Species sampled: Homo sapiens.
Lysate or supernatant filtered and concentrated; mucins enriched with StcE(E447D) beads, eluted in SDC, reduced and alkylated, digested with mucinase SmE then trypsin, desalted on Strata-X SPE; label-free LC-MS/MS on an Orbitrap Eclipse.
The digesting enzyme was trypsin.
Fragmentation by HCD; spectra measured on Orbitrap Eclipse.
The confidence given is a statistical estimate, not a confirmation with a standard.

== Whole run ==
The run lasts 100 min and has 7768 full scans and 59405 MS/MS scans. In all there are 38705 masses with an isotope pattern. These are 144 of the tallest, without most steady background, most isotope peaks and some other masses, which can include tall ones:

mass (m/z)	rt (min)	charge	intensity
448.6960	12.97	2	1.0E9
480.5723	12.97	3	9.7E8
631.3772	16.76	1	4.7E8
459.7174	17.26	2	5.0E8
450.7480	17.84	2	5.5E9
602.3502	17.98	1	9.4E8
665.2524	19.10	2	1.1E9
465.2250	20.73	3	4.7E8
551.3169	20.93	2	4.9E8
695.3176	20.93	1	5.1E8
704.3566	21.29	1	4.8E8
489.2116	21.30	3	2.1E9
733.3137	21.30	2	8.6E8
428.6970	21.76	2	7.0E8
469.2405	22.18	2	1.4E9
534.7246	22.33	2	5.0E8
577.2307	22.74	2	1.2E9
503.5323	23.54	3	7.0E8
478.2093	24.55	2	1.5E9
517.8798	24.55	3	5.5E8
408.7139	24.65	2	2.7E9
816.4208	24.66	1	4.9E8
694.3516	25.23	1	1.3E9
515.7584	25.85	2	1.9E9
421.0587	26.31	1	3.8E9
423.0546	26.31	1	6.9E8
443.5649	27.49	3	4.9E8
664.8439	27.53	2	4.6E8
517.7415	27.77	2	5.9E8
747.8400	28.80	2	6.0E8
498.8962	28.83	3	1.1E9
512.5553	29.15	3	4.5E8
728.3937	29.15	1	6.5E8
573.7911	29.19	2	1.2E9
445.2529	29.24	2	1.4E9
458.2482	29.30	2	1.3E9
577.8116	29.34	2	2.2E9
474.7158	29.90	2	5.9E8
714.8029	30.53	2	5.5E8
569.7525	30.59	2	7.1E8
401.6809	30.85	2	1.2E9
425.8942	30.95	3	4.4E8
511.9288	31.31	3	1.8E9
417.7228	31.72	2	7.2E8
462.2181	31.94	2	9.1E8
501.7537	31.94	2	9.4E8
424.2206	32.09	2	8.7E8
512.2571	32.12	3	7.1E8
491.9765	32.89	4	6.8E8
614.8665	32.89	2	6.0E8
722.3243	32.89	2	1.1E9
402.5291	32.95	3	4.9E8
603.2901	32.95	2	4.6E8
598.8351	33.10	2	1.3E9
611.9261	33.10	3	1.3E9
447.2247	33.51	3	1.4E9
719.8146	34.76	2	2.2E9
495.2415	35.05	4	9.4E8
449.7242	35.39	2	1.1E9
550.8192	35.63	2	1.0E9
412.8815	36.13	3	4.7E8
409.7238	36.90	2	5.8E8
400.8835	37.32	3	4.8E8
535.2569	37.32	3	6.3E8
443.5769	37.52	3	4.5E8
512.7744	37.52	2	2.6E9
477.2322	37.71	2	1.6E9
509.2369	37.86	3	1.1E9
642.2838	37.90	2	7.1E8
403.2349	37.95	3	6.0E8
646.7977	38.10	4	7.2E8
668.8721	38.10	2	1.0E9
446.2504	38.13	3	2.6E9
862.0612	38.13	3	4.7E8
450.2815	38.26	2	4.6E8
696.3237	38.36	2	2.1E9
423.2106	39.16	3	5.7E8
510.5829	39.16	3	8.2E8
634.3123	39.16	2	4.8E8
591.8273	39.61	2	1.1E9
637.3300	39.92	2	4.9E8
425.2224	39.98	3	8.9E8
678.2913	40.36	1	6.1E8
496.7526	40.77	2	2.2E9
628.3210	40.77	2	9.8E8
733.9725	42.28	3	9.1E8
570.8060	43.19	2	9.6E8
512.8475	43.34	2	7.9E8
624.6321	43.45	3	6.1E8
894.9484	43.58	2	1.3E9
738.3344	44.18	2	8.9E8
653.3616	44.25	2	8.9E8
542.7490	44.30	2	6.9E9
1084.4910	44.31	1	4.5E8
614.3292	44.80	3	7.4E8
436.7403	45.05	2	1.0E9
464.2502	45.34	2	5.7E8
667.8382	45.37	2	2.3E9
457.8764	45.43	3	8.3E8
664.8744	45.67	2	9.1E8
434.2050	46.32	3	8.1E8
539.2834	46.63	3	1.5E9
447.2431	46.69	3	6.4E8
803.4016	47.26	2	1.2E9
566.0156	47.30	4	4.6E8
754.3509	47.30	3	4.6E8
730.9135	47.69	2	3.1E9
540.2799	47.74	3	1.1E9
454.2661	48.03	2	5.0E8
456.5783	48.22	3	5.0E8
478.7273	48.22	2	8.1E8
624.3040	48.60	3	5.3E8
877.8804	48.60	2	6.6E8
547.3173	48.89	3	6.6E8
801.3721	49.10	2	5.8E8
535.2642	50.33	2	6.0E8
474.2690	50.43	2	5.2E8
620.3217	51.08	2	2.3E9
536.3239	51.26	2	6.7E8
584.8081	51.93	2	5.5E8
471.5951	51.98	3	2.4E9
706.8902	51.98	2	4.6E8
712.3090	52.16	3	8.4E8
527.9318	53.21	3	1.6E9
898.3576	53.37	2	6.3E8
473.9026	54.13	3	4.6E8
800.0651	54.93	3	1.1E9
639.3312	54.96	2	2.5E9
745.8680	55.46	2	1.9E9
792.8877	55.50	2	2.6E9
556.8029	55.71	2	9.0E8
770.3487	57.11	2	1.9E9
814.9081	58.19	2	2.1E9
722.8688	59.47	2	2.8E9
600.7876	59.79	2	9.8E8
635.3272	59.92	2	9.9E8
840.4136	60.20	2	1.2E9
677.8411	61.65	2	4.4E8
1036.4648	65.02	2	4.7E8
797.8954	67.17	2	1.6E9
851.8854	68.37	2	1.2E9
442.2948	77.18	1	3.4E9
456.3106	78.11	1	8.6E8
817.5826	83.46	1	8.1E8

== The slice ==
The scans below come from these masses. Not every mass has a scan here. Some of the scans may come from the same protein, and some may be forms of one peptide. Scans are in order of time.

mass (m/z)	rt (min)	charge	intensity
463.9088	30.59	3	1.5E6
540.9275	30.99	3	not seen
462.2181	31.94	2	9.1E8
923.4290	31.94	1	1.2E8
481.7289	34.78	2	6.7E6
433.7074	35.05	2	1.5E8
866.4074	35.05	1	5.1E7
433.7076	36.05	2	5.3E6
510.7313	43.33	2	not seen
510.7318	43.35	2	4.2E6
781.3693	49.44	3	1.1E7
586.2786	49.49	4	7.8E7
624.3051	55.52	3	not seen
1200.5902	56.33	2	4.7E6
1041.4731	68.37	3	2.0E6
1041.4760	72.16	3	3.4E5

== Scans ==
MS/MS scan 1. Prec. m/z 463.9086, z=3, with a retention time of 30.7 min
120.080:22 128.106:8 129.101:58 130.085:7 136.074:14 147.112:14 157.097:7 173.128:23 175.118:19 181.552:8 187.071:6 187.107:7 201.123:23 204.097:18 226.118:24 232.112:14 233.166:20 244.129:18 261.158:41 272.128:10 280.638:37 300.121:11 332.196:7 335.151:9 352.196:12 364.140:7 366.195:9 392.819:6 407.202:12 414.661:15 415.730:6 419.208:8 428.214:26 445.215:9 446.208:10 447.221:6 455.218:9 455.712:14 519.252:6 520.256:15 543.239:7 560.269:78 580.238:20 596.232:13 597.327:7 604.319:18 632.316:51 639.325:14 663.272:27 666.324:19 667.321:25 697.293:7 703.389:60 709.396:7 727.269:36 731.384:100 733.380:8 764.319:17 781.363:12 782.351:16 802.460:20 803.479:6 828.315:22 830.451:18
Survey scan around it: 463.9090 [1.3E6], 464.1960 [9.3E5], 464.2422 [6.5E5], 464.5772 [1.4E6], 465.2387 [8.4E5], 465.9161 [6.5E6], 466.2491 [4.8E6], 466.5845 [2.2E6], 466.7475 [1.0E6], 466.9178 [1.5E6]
Peptide call: SYRPGAVVPSDKN
Match confidence: almost certain
Annotation: y2+ 261.158, y4++ 232.112, y5+ 560.269, y5++ 280.638, b3+ 407.202, b6+ 632.316, b7+ 731.384, b7++ 366.195, b8+ 830.451, b8++ 415.730, y2-NH3+ 244.129, y5-NH3+ 543.239, y5-NH3++ 272.128, a6+ 604.319, a7+ 703.389, a8+ 802.460, internal-PGA 226.118, internal-PSD 300.121, internal-PSDK 428.214, imm(Y) 136.074

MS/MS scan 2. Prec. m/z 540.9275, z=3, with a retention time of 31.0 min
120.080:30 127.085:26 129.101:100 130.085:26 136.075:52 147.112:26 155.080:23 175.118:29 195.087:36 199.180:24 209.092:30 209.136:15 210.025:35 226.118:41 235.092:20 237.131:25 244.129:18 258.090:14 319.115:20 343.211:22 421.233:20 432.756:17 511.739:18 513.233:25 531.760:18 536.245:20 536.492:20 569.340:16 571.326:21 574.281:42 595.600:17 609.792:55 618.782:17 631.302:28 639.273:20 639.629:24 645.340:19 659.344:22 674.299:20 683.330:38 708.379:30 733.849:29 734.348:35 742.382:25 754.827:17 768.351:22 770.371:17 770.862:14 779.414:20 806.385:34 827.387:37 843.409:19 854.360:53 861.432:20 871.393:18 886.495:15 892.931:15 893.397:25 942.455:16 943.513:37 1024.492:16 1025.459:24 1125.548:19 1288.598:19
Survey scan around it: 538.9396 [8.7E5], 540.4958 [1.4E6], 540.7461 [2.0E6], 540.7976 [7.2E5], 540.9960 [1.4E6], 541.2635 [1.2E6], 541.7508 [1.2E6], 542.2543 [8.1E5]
Peptide call: GPTFAAC[Carbamidomethyl]HAHVEPAR
Match confidence: almost certain
Annotation: y1+ 175.118, y3+ 343.211, y5+ 571.326, y6+ 708.379, y7+ 779.414, y10++ 574.281, y11++ 609.792, y12++ 683.330, y13++ 733.849, b2+ 155.080, a2+ 127.085, imm(F) 120.080, y13++ M+1 734.348

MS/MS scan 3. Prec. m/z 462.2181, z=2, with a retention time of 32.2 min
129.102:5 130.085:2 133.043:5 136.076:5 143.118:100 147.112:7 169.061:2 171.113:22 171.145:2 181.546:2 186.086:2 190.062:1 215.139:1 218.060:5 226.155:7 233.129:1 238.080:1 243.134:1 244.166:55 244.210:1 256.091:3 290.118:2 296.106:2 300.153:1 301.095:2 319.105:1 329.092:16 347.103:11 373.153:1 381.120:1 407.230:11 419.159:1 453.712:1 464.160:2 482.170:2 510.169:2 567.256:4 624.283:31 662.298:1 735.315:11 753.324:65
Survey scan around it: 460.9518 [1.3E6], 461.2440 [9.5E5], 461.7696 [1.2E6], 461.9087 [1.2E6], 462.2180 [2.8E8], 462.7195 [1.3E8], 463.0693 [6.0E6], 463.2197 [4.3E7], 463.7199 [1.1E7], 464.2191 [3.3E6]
Peptide call: GLEGC[Carbamidomethyl]YPK
Match confidence: almost certain
Annotation: y1+ 147.112, y2+ 244.166, y3+ 407.230, y4+ 567.256, y5+ 624.283, y6+ 753.324, b2+ 171.113, b3+ 300.153, y1-H2O+ 129.102, y1-NH3+ 130.085, y2-H2O+ 226.155, y6-H2O+ 735.315, a2+ 143.118, p-NH3++ 453.712, internal-LE-CO 215.139, internal-GC[Carbamidomethyl] 218.060, internal-LE 243.134, internal-EGC[Carbamidomethyl]-H2O 329.092, internal-EGC[Carbamidomethyl] 347.103, internal-GC[Carbamidomethyl]Y 381.120, internal-EGC[Carbamidomethyl]Y 510.169, imm(C(cam)) 133.043, imm(Y) 136.076

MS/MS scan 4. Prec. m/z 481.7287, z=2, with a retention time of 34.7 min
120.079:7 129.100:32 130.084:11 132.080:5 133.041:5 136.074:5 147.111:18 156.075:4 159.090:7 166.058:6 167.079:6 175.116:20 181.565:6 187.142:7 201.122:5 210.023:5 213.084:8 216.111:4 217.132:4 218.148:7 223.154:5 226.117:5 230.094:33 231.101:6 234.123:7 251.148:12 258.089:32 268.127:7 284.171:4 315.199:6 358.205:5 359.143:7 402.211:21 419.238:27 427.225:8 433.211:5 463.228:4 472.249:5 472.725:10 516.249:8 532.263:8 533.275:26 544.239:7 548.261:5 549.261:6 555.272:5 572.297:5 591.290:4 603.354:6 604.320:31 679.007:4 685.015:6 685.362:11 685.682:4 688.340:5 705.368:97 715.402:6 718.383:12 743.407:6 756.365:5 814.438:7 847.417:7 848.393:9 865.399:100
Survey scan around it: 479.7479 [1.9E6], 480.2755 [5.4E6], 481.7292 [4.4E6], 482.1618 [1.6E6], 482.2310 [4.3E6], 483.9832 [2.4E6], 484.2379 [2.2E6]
Peptide call: PC[Carbamidomethyl]TANPFR
Match confidence: almost certain
Annotation: y1+ 175.116, y3+ 419.238, y4+ 533.275, y5+ 604.320, y6+ 705.368, y7+ 865.399, y7++ 433.211, b2+ 258.089, b3+ 359.143, y3-NH3+ 402.211, y4-NH3+ 516.249, y6-NH3+ 688.340, a2+ 230.094, p-H2O++ 472.725, imm(F) 120.079, imm(C(cam)) 133.041

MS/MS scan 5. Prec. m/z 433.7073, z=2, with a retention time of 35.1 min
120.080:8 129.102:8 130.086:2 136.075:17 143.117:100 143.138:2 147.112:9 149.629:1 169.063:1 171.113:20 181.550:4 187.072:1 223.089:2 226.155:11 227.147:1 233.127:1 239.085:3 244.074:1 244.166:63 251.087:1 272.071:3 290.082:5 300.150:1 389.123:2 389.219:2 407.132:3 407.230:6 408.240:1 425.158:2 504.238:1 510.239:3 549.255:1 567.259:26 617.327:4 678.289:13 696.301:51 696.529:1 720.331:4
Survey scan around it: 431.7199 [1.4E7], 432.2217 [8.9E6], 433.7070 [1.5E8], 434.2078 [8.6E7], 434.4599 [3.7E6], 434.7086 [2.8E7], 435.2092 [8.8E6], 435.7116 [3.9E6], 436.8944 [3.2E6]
Relative to scan 3, this peptide measures about 57.02 Da lighter. Shared peaks include scan 3's b2+, b3+, y1+, y2+ and y3+. Shifted by that mass: scan 3's y4+ to 510.239, y5+ to 567.259, y6+ to 696.301.
Peptide call: GLEGCYPK
Match confidence: almost certain
Annotation: y1+ 147.112, y2+ 244.166, y3+ 407.230, y4+ 510.239, y5+ 567.259, y6+ 696.301, b2+ 171.113, b3+ 300.150, y1-H2O+ 129.102, y1-NH3+ 130.086, y2-H2O+ 226.155, y3-H2O+ 389.219, y6-H2O+ 678.289, a2+ 143.117, internal-EG-H2O 169.063, internal-EG 187.072, internal-EGC-H2O 272.071, internal-EGC 290.082, imm(Y) 136.075

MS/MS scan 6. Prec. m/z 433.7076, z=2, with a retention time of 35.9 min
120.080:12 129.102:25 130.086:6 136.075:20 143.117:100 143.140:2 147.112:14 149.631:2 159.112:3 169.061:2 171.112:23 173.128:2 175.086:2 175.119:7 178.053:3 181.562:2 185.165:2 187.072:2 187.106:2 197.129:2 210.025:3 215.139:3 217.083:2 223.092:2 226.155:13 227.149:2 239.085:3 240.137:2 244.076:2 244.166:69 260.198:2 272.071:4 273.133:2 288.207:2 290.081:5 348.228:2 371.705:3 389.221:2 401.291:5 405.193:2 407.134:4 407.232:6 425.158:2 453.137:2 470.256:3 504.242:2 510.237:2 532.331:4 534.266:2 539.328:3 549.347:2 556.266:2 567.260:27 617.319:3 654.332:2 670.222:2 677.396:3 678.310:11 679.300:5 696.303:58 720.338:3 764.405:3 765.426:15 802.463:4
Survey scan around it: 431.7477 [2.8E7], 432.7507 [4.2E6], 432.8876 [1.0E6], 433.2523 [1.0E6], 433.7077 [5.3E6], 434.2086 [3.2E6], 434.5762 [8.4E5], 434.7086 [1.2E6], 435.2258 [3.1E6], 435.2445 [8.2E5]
Same precursor as scan 5. Shared peaks include scan 5's b2+, y1+, y2+, y3+, y4+, y5+ and y6+.
Peptide call: GLEGCYPK
Match confidence: almost certain
Annotation: y1+ 147.112, y2+ 244.166, y3+ 407.232, y4+ 510.237, y5+ 567.260, y6+ 696.303, y7++ 405.193, b2+ 171.112, y1-H2O+ 129.102, y1-NH3+ 130.086, y2-H2O+ 226.155, y3-H2O+ 389.221, a2+ 143.117, internal-EG-H2O 169.061, internal-EG 187.072, internal-EGC-H2O 272.071, internal-EGC 290.081, imm(Y) 136.075

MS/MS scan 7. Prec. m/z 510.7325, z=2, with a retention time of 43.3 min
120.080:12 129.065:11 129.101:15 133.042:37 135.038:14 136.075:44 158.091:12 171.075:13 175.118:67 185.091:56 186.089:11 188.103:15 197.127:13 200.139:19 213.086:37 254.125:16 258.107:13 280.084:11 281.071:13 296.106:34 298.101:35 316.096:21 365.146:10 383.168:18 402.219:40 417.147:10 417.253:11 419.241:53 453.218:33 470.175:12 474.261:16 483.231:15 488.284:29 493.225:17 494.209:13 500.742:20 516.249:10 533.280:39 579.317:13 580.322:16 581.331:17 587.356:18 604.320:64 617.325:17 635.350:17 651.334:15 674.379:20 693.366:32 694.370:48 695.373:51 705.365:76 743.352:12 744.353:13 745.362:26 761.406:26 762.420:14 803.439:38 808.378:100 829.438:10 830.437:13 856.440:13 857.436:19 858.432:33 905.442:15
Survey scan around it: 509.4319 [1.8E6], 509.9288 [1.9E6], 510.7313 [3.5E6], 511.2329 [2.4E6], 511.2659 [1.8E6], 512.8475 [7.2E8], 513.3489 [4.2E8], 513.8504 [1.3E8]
Against scan 4, this peptide measures about 58.01 Da heavier. The peaks in common include scan 4's y1+, y3+, y4+, y5+ and y6+. Moved by the same mass: that scan's b2+ to 316.096 (b3+ here), b3+ to 417.147 (b4+ here).
Peptide call: DPCTANPFR
Match confidence: almost certain
Annotation: y1+ 175.118, y3+ 419.241, y4+ 533.280, y5+ 604.320, y6+ 705.365, y7+ 808.378, y8+ 905.442, y8++ 453.218, b2+ 213.086, b3+ 316.096, b4+ 417.147, y1-NH3+ 158.091, y3-NH3+ 402.219, y4-NH3+ 516.249, b5-H2O+ 470.175, a2+ 185.091, internal-AN 186.089, imm(F) 120.080

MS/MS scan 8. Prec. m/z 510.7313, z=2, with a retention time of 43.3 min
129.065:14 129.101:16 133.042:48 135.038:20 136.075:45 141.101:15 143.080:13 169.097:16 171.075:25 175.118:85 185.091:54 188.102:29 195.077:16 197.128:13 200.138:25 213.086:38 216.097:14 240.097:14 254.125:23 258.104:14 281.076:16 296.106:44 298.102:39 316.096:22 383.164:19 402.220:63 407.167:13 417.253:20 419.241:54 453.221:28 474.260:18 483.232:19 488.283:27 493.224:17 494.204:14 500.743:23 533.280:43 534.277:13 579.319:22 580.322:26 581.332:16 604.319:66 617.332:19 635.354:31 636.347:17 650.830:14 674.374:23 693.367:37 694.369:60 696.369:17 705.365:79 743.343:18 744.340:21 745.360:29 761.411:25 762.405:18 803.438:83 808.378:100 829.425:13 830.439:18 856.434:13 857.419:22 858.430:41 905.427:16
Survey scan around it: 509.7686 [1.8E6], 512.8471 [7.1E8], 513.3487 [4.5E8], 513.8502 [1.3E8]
Same precursor as scan 7 and at about the same time. The peaks in common include that scan's y1+, y3+, y4+, y5+, y6+, y7+, y8+ and y8++.
Peptide call: DPCTANPFR
Match confidence: almost certain
Annotation: y1+ 175.118, y3+ 419.241, y4+ 533.280, y5+ 604.319, y6+ 705.365, y7+ 808.378, y8+ 905.427, y8++ 453.221, b2+ 213.086, b3+ 316.096, b2-H2O+ 195.077, a2+ 185.091

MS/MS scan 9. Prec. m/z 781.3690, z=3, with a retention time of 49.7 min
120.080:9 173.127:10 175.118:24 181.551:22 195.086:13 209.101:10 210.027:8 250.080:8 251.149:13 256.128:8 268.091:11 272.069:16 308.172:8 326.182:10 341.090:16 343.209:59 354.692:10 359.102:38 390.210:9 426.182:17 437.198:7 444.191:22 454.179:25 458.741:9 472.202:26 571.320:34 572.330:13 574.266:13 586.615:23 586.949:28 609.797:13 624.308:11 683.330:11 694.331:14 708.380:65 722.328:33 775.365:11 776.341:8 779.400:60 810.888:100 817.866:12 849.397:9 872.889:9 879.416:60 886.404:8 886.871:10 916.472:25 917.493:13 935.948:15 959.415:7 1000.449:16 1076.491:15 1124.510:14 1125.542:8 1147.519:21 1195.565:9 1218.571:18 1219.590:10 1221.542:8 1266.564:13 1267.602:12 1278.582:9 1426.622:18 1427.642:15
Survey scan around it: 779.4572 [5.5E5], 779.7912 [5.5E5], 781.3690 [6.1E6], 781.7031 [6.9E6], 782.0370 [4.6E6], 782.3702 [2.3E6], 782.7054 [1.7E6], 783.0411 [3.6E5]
Relative to scan 2, the neutral mass is about 721.32 Da heavier. Recurring here: that scan's y1+, y3+, y5+, y6+, y11++ and y12++.
Peptide call: [Gln->pyro-Glu]-QC[Carbamidomethyl]SILHGPTFAAC[Carbamidomethyl]HAHVEPAR
Match confidence: almost certain
Annotation: y1+ 175.118, y3+ 343.209, y5+ 571.320, y6+ 708.380, y6++ 354.692, y7++ 390.210, y8+ 916.472, y8++ 458.741, y9+ 1076.491, y10++ 574.266, y11+ 1218.571, y11++ 609.797, y12++ 683.330, y15++ 810.888, y16++ 879.416, y17++ 935.948, b2+ 272.069, b3+ 359.102, b6+ 722.328, b10+ 1124.510, b11+ 1195.565, b13+ 1426.622, b15++ 817.866, b16++ 886.404, b18++ 1000.449, y3-NH3+ 326.182, b3-H2O+ 341.090, b4-H2O+ 454.179, a6+ 694.331, p-H2O+++ 775.365, internal-HG 195.086, internal-HA 209.101, internal-LH 251.149, internal-GPT 256.128, internal-LHG 308.172, imm(F) 120.080

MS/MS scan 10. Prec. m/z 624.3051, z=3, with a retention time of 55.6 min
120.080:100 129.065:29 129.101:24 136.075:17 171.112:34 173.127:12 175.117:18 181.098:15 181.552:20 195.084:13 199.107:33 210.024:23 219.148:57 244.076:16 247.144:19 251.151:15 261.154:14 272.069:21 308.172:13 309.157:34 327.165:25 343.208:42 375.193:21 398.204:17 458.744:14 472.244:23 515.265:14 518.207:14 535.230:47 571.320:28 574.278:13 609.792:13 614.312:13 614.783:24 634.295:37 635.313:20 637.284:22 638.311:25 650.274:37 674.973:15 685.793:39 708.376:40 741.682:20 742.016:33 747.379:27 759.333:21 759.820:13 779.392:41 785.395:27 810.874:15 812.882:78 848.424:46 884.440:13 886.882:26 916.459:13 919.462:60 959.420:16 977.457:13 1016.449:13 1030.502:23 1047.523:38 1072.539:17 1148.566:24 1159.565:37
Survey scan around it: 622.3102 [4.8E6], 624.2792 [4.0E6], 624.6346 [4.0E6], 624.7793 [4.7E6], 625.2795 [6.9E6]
Against scan 2, this peptide measures about 250.13 Da heavier. Recurring here: scan 2's y1+, y3+, y5+, y6+, y10++ and y11++.
Peptide call: LHGPTFAAC[Carbamidomethyl]HAHVEPAR
Match confidence: highly likely
Annotation: y1+ 175.117, y3+ 343.208, y4+ 472.244, y5+ 571.320, y6+ 708.376, y8+ 916.459, y8++ 458.744, y10++ 574.278, y11++ 609.792, y15++ 810.874, b2+ 251.151, b3+ 308.172, b8++ 398.204, imm(F) 120.080

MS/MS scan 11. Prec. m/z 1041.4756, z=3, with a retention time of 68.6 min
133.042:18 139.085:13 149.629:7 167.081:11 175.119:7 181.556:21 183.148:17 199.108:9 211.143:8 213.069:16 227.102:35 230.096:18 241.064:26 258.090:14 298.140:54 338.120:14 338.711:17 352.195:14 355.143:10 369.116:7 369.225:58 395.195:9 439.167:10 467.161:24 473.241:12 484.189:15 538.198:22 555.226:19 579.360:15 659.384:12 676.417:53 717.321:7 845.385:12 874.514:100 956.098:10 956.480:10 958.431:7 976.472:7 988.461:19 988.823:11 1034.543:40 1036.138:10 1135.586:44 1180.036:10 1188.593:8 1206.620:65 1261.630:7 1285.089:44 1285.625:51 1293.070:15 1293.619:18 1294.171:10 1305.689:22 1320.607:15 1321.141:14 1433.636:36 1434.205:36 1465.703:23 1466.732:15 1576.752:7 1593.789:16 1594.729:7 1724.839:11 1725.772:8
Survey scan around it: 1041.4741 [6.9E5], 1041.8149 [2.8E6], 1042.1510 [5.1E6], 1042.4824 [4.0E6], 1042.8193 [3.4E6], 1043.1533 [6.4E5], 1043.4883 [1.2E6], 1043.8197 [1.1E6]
Peptide call: C[Pyro-carbamidomethyl]PPEAP[Oxidation]IFDEDKMQC[Carbamidomethyl]VATC[Carbamidomethyl]PTPPLPPR
Match confidence: about even
Alternatives: C[Pyro-carbamidomethyl]PPEAPIFDEDKM[Oxidation]QC[Carbamidomethyl]VATC[Carbamidomethyl]PTPPLPPR (less likely)
The site of the modification is ambiguous.
Annotation (best match): y1+ 175.119, y3+ 369.225, y5+ 579.360, y6+ 676.417, y6++ 338.711, y8+ 874.514, y9+ 1034.543, y10+ 1135.586, y11+ 1206.620, y12+ 1305.689, y14+ 1593.789, y15+ 1724.839, y20++ 1180.036, b2+ 241.064, b3+ 338.120, b4+ 467.161, b5+ 538.198, y3-NH3+ 352.195, y6-NH3+ 659.384, y14-NH3+ 1576.752, a2+ 213.069, a4+ 439.167, internal-PL-CO 183.148, internal-PT 199.108, internal-PL 211.143, internal-PE 227.102, internal-C[Carbamidomethyl]P-CO 230.096, internal-C[Carbamidomethyl]P 258.090, internal-PEA 298.140, internal-PPEA 395.195, imm(C(cam)) 133.042

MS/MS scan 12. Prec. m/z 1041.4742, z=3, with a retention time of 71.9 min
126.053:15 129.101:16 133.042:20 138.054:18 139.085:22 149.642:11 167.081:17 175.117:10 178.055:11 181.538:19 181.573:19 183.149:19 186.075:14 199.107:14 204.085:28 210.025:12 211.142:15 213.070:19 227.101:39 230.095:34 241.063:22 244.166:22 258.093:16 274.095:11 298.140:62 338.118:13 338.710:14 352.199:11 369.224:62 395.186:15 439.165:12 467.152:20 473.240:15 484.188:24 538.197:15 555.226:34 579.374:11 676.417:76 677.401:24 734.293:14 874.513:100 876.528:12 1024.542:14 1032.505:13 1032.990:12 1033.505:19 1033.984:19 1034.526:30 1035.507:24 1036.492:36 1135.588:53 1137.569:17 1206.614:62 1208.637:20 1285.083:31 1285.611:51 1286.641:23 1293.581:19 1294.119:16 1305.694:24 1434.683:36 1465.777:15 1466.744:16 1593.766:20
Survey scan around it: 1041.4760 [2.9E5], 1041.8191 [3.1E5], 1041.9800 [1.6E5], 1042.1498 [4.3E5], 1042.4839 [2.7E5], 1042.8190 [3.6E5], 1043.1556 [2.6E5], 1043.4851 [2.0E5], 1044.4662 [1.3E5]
Peptide call: C[Pyro-carbamidomethyl]PPEAPIFDEDKM[Oxidation]QC[Carbamidomethyl]VATC[Carbamidomethyl]PTPPLPPR
Match confidence: more likely than not
Alternatives: C[Pyro-carbamidomethyl]PPEAP[Oxidation]IFDEDKMQC[Carbamidomethyl]VATC[Carbamidomethyl]PTPPLPPR (less likely)
The site of the modification is ambiguous.
Annotation (best match): y1+ 175.117, y3+ 369.224, y6+ 676.417, y6++ 338.710, y8+ 874.513, y9+ 1034.526, y10+ 1135.588, y11+ 1206.614, y12+ 1305.694, y14+ 1593.766, b2+ 241.063, b3+ 338.118, b4+ 467.152, b5+ 538.197, y3-NH3+ 352.199, a2+ 213.070, a4+ 439.165, internal-PEA 298.140, internal-PIFD 473.240, imm(C(cam)) 133.042

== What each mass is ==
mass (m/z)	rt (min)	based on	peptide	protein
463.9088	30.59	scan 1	SYRPGAVVPSDKN	MUC5AC
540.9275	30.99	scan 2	GPTFAAC[Carbamidomethyl]HAHVEPAR	MUC5AC
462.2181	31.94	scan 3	GLEGC[Carbamidomethyl]YPK	MUC5AC (or a close relative)
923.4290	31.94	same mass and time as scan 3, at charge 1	GLEGC[Carbamidomethyl]YPK	MUC5AC (or a close relative)
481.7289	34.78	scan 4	PC[Carbamidomethyl]TANPFR	MUC5AC (or a close relative)
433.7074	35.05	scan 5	GLEGCYPK	MUC5AC (or a close relative)
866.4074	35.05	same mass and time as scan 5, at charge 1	GLEGCYPK	MUC5AC (or a close relative)
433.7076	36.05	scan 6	GLEGCYPK	MUC5AC (or a close relative)
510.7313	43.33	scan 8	DPCTANPFR	MUC5AC (or a close relative)
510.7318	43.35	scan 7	DPCTANPFR	MUC5AC (or a close relative)
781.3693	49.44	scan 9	[Gln->pyro-Glu]-QC[Carbamidomethyl]SILHGPTFAAC[Carbamidomethyl]HAHVEPAR	MUC5AC
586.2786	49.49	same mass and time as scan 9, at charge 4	[Gln->pyro-Glu]-QC[Carbamidomethyl]SILHGPTFAAC[Carbamidomethyl]HAHVEPAR	MUC5AC
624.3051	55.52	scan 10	LHGPTFAAC[Carbamidomethyl]HAHVEPAR	MUC5AC
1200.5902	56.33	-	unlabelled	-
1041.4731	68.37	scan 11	C[Pyro-carbamidomethyl]PPEAP[Oxidation]IFDEDKMQC[Carbamidomethyl]VATC[Carbamidomethyl]PTPPLPPR (only a guess)	MUC5AC, if the peptide is right
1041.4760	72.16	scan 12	C[Pyro-carbamidomethyl]PPEAPIFDEDKM[Oxidation]QC[Carbamidomethyl]VATC[Carbamidomethyl]PTPPLPPR (uncertain)	MUC5AC, if the peptide is right

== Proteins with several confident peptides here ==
- Scans 1, 2, 3, 4, 5, 6, 7, 8, 9 and 10: 7 peptides of Mucin-5AC (MUC5AC, P98088). These scans cover residues 1079-1087, 1094-1114, 1202-1209 and 1243-1255 of its 5654 residues. 3 of the peptides could also come from a close relative. Scans 11 and 12 may belong here too.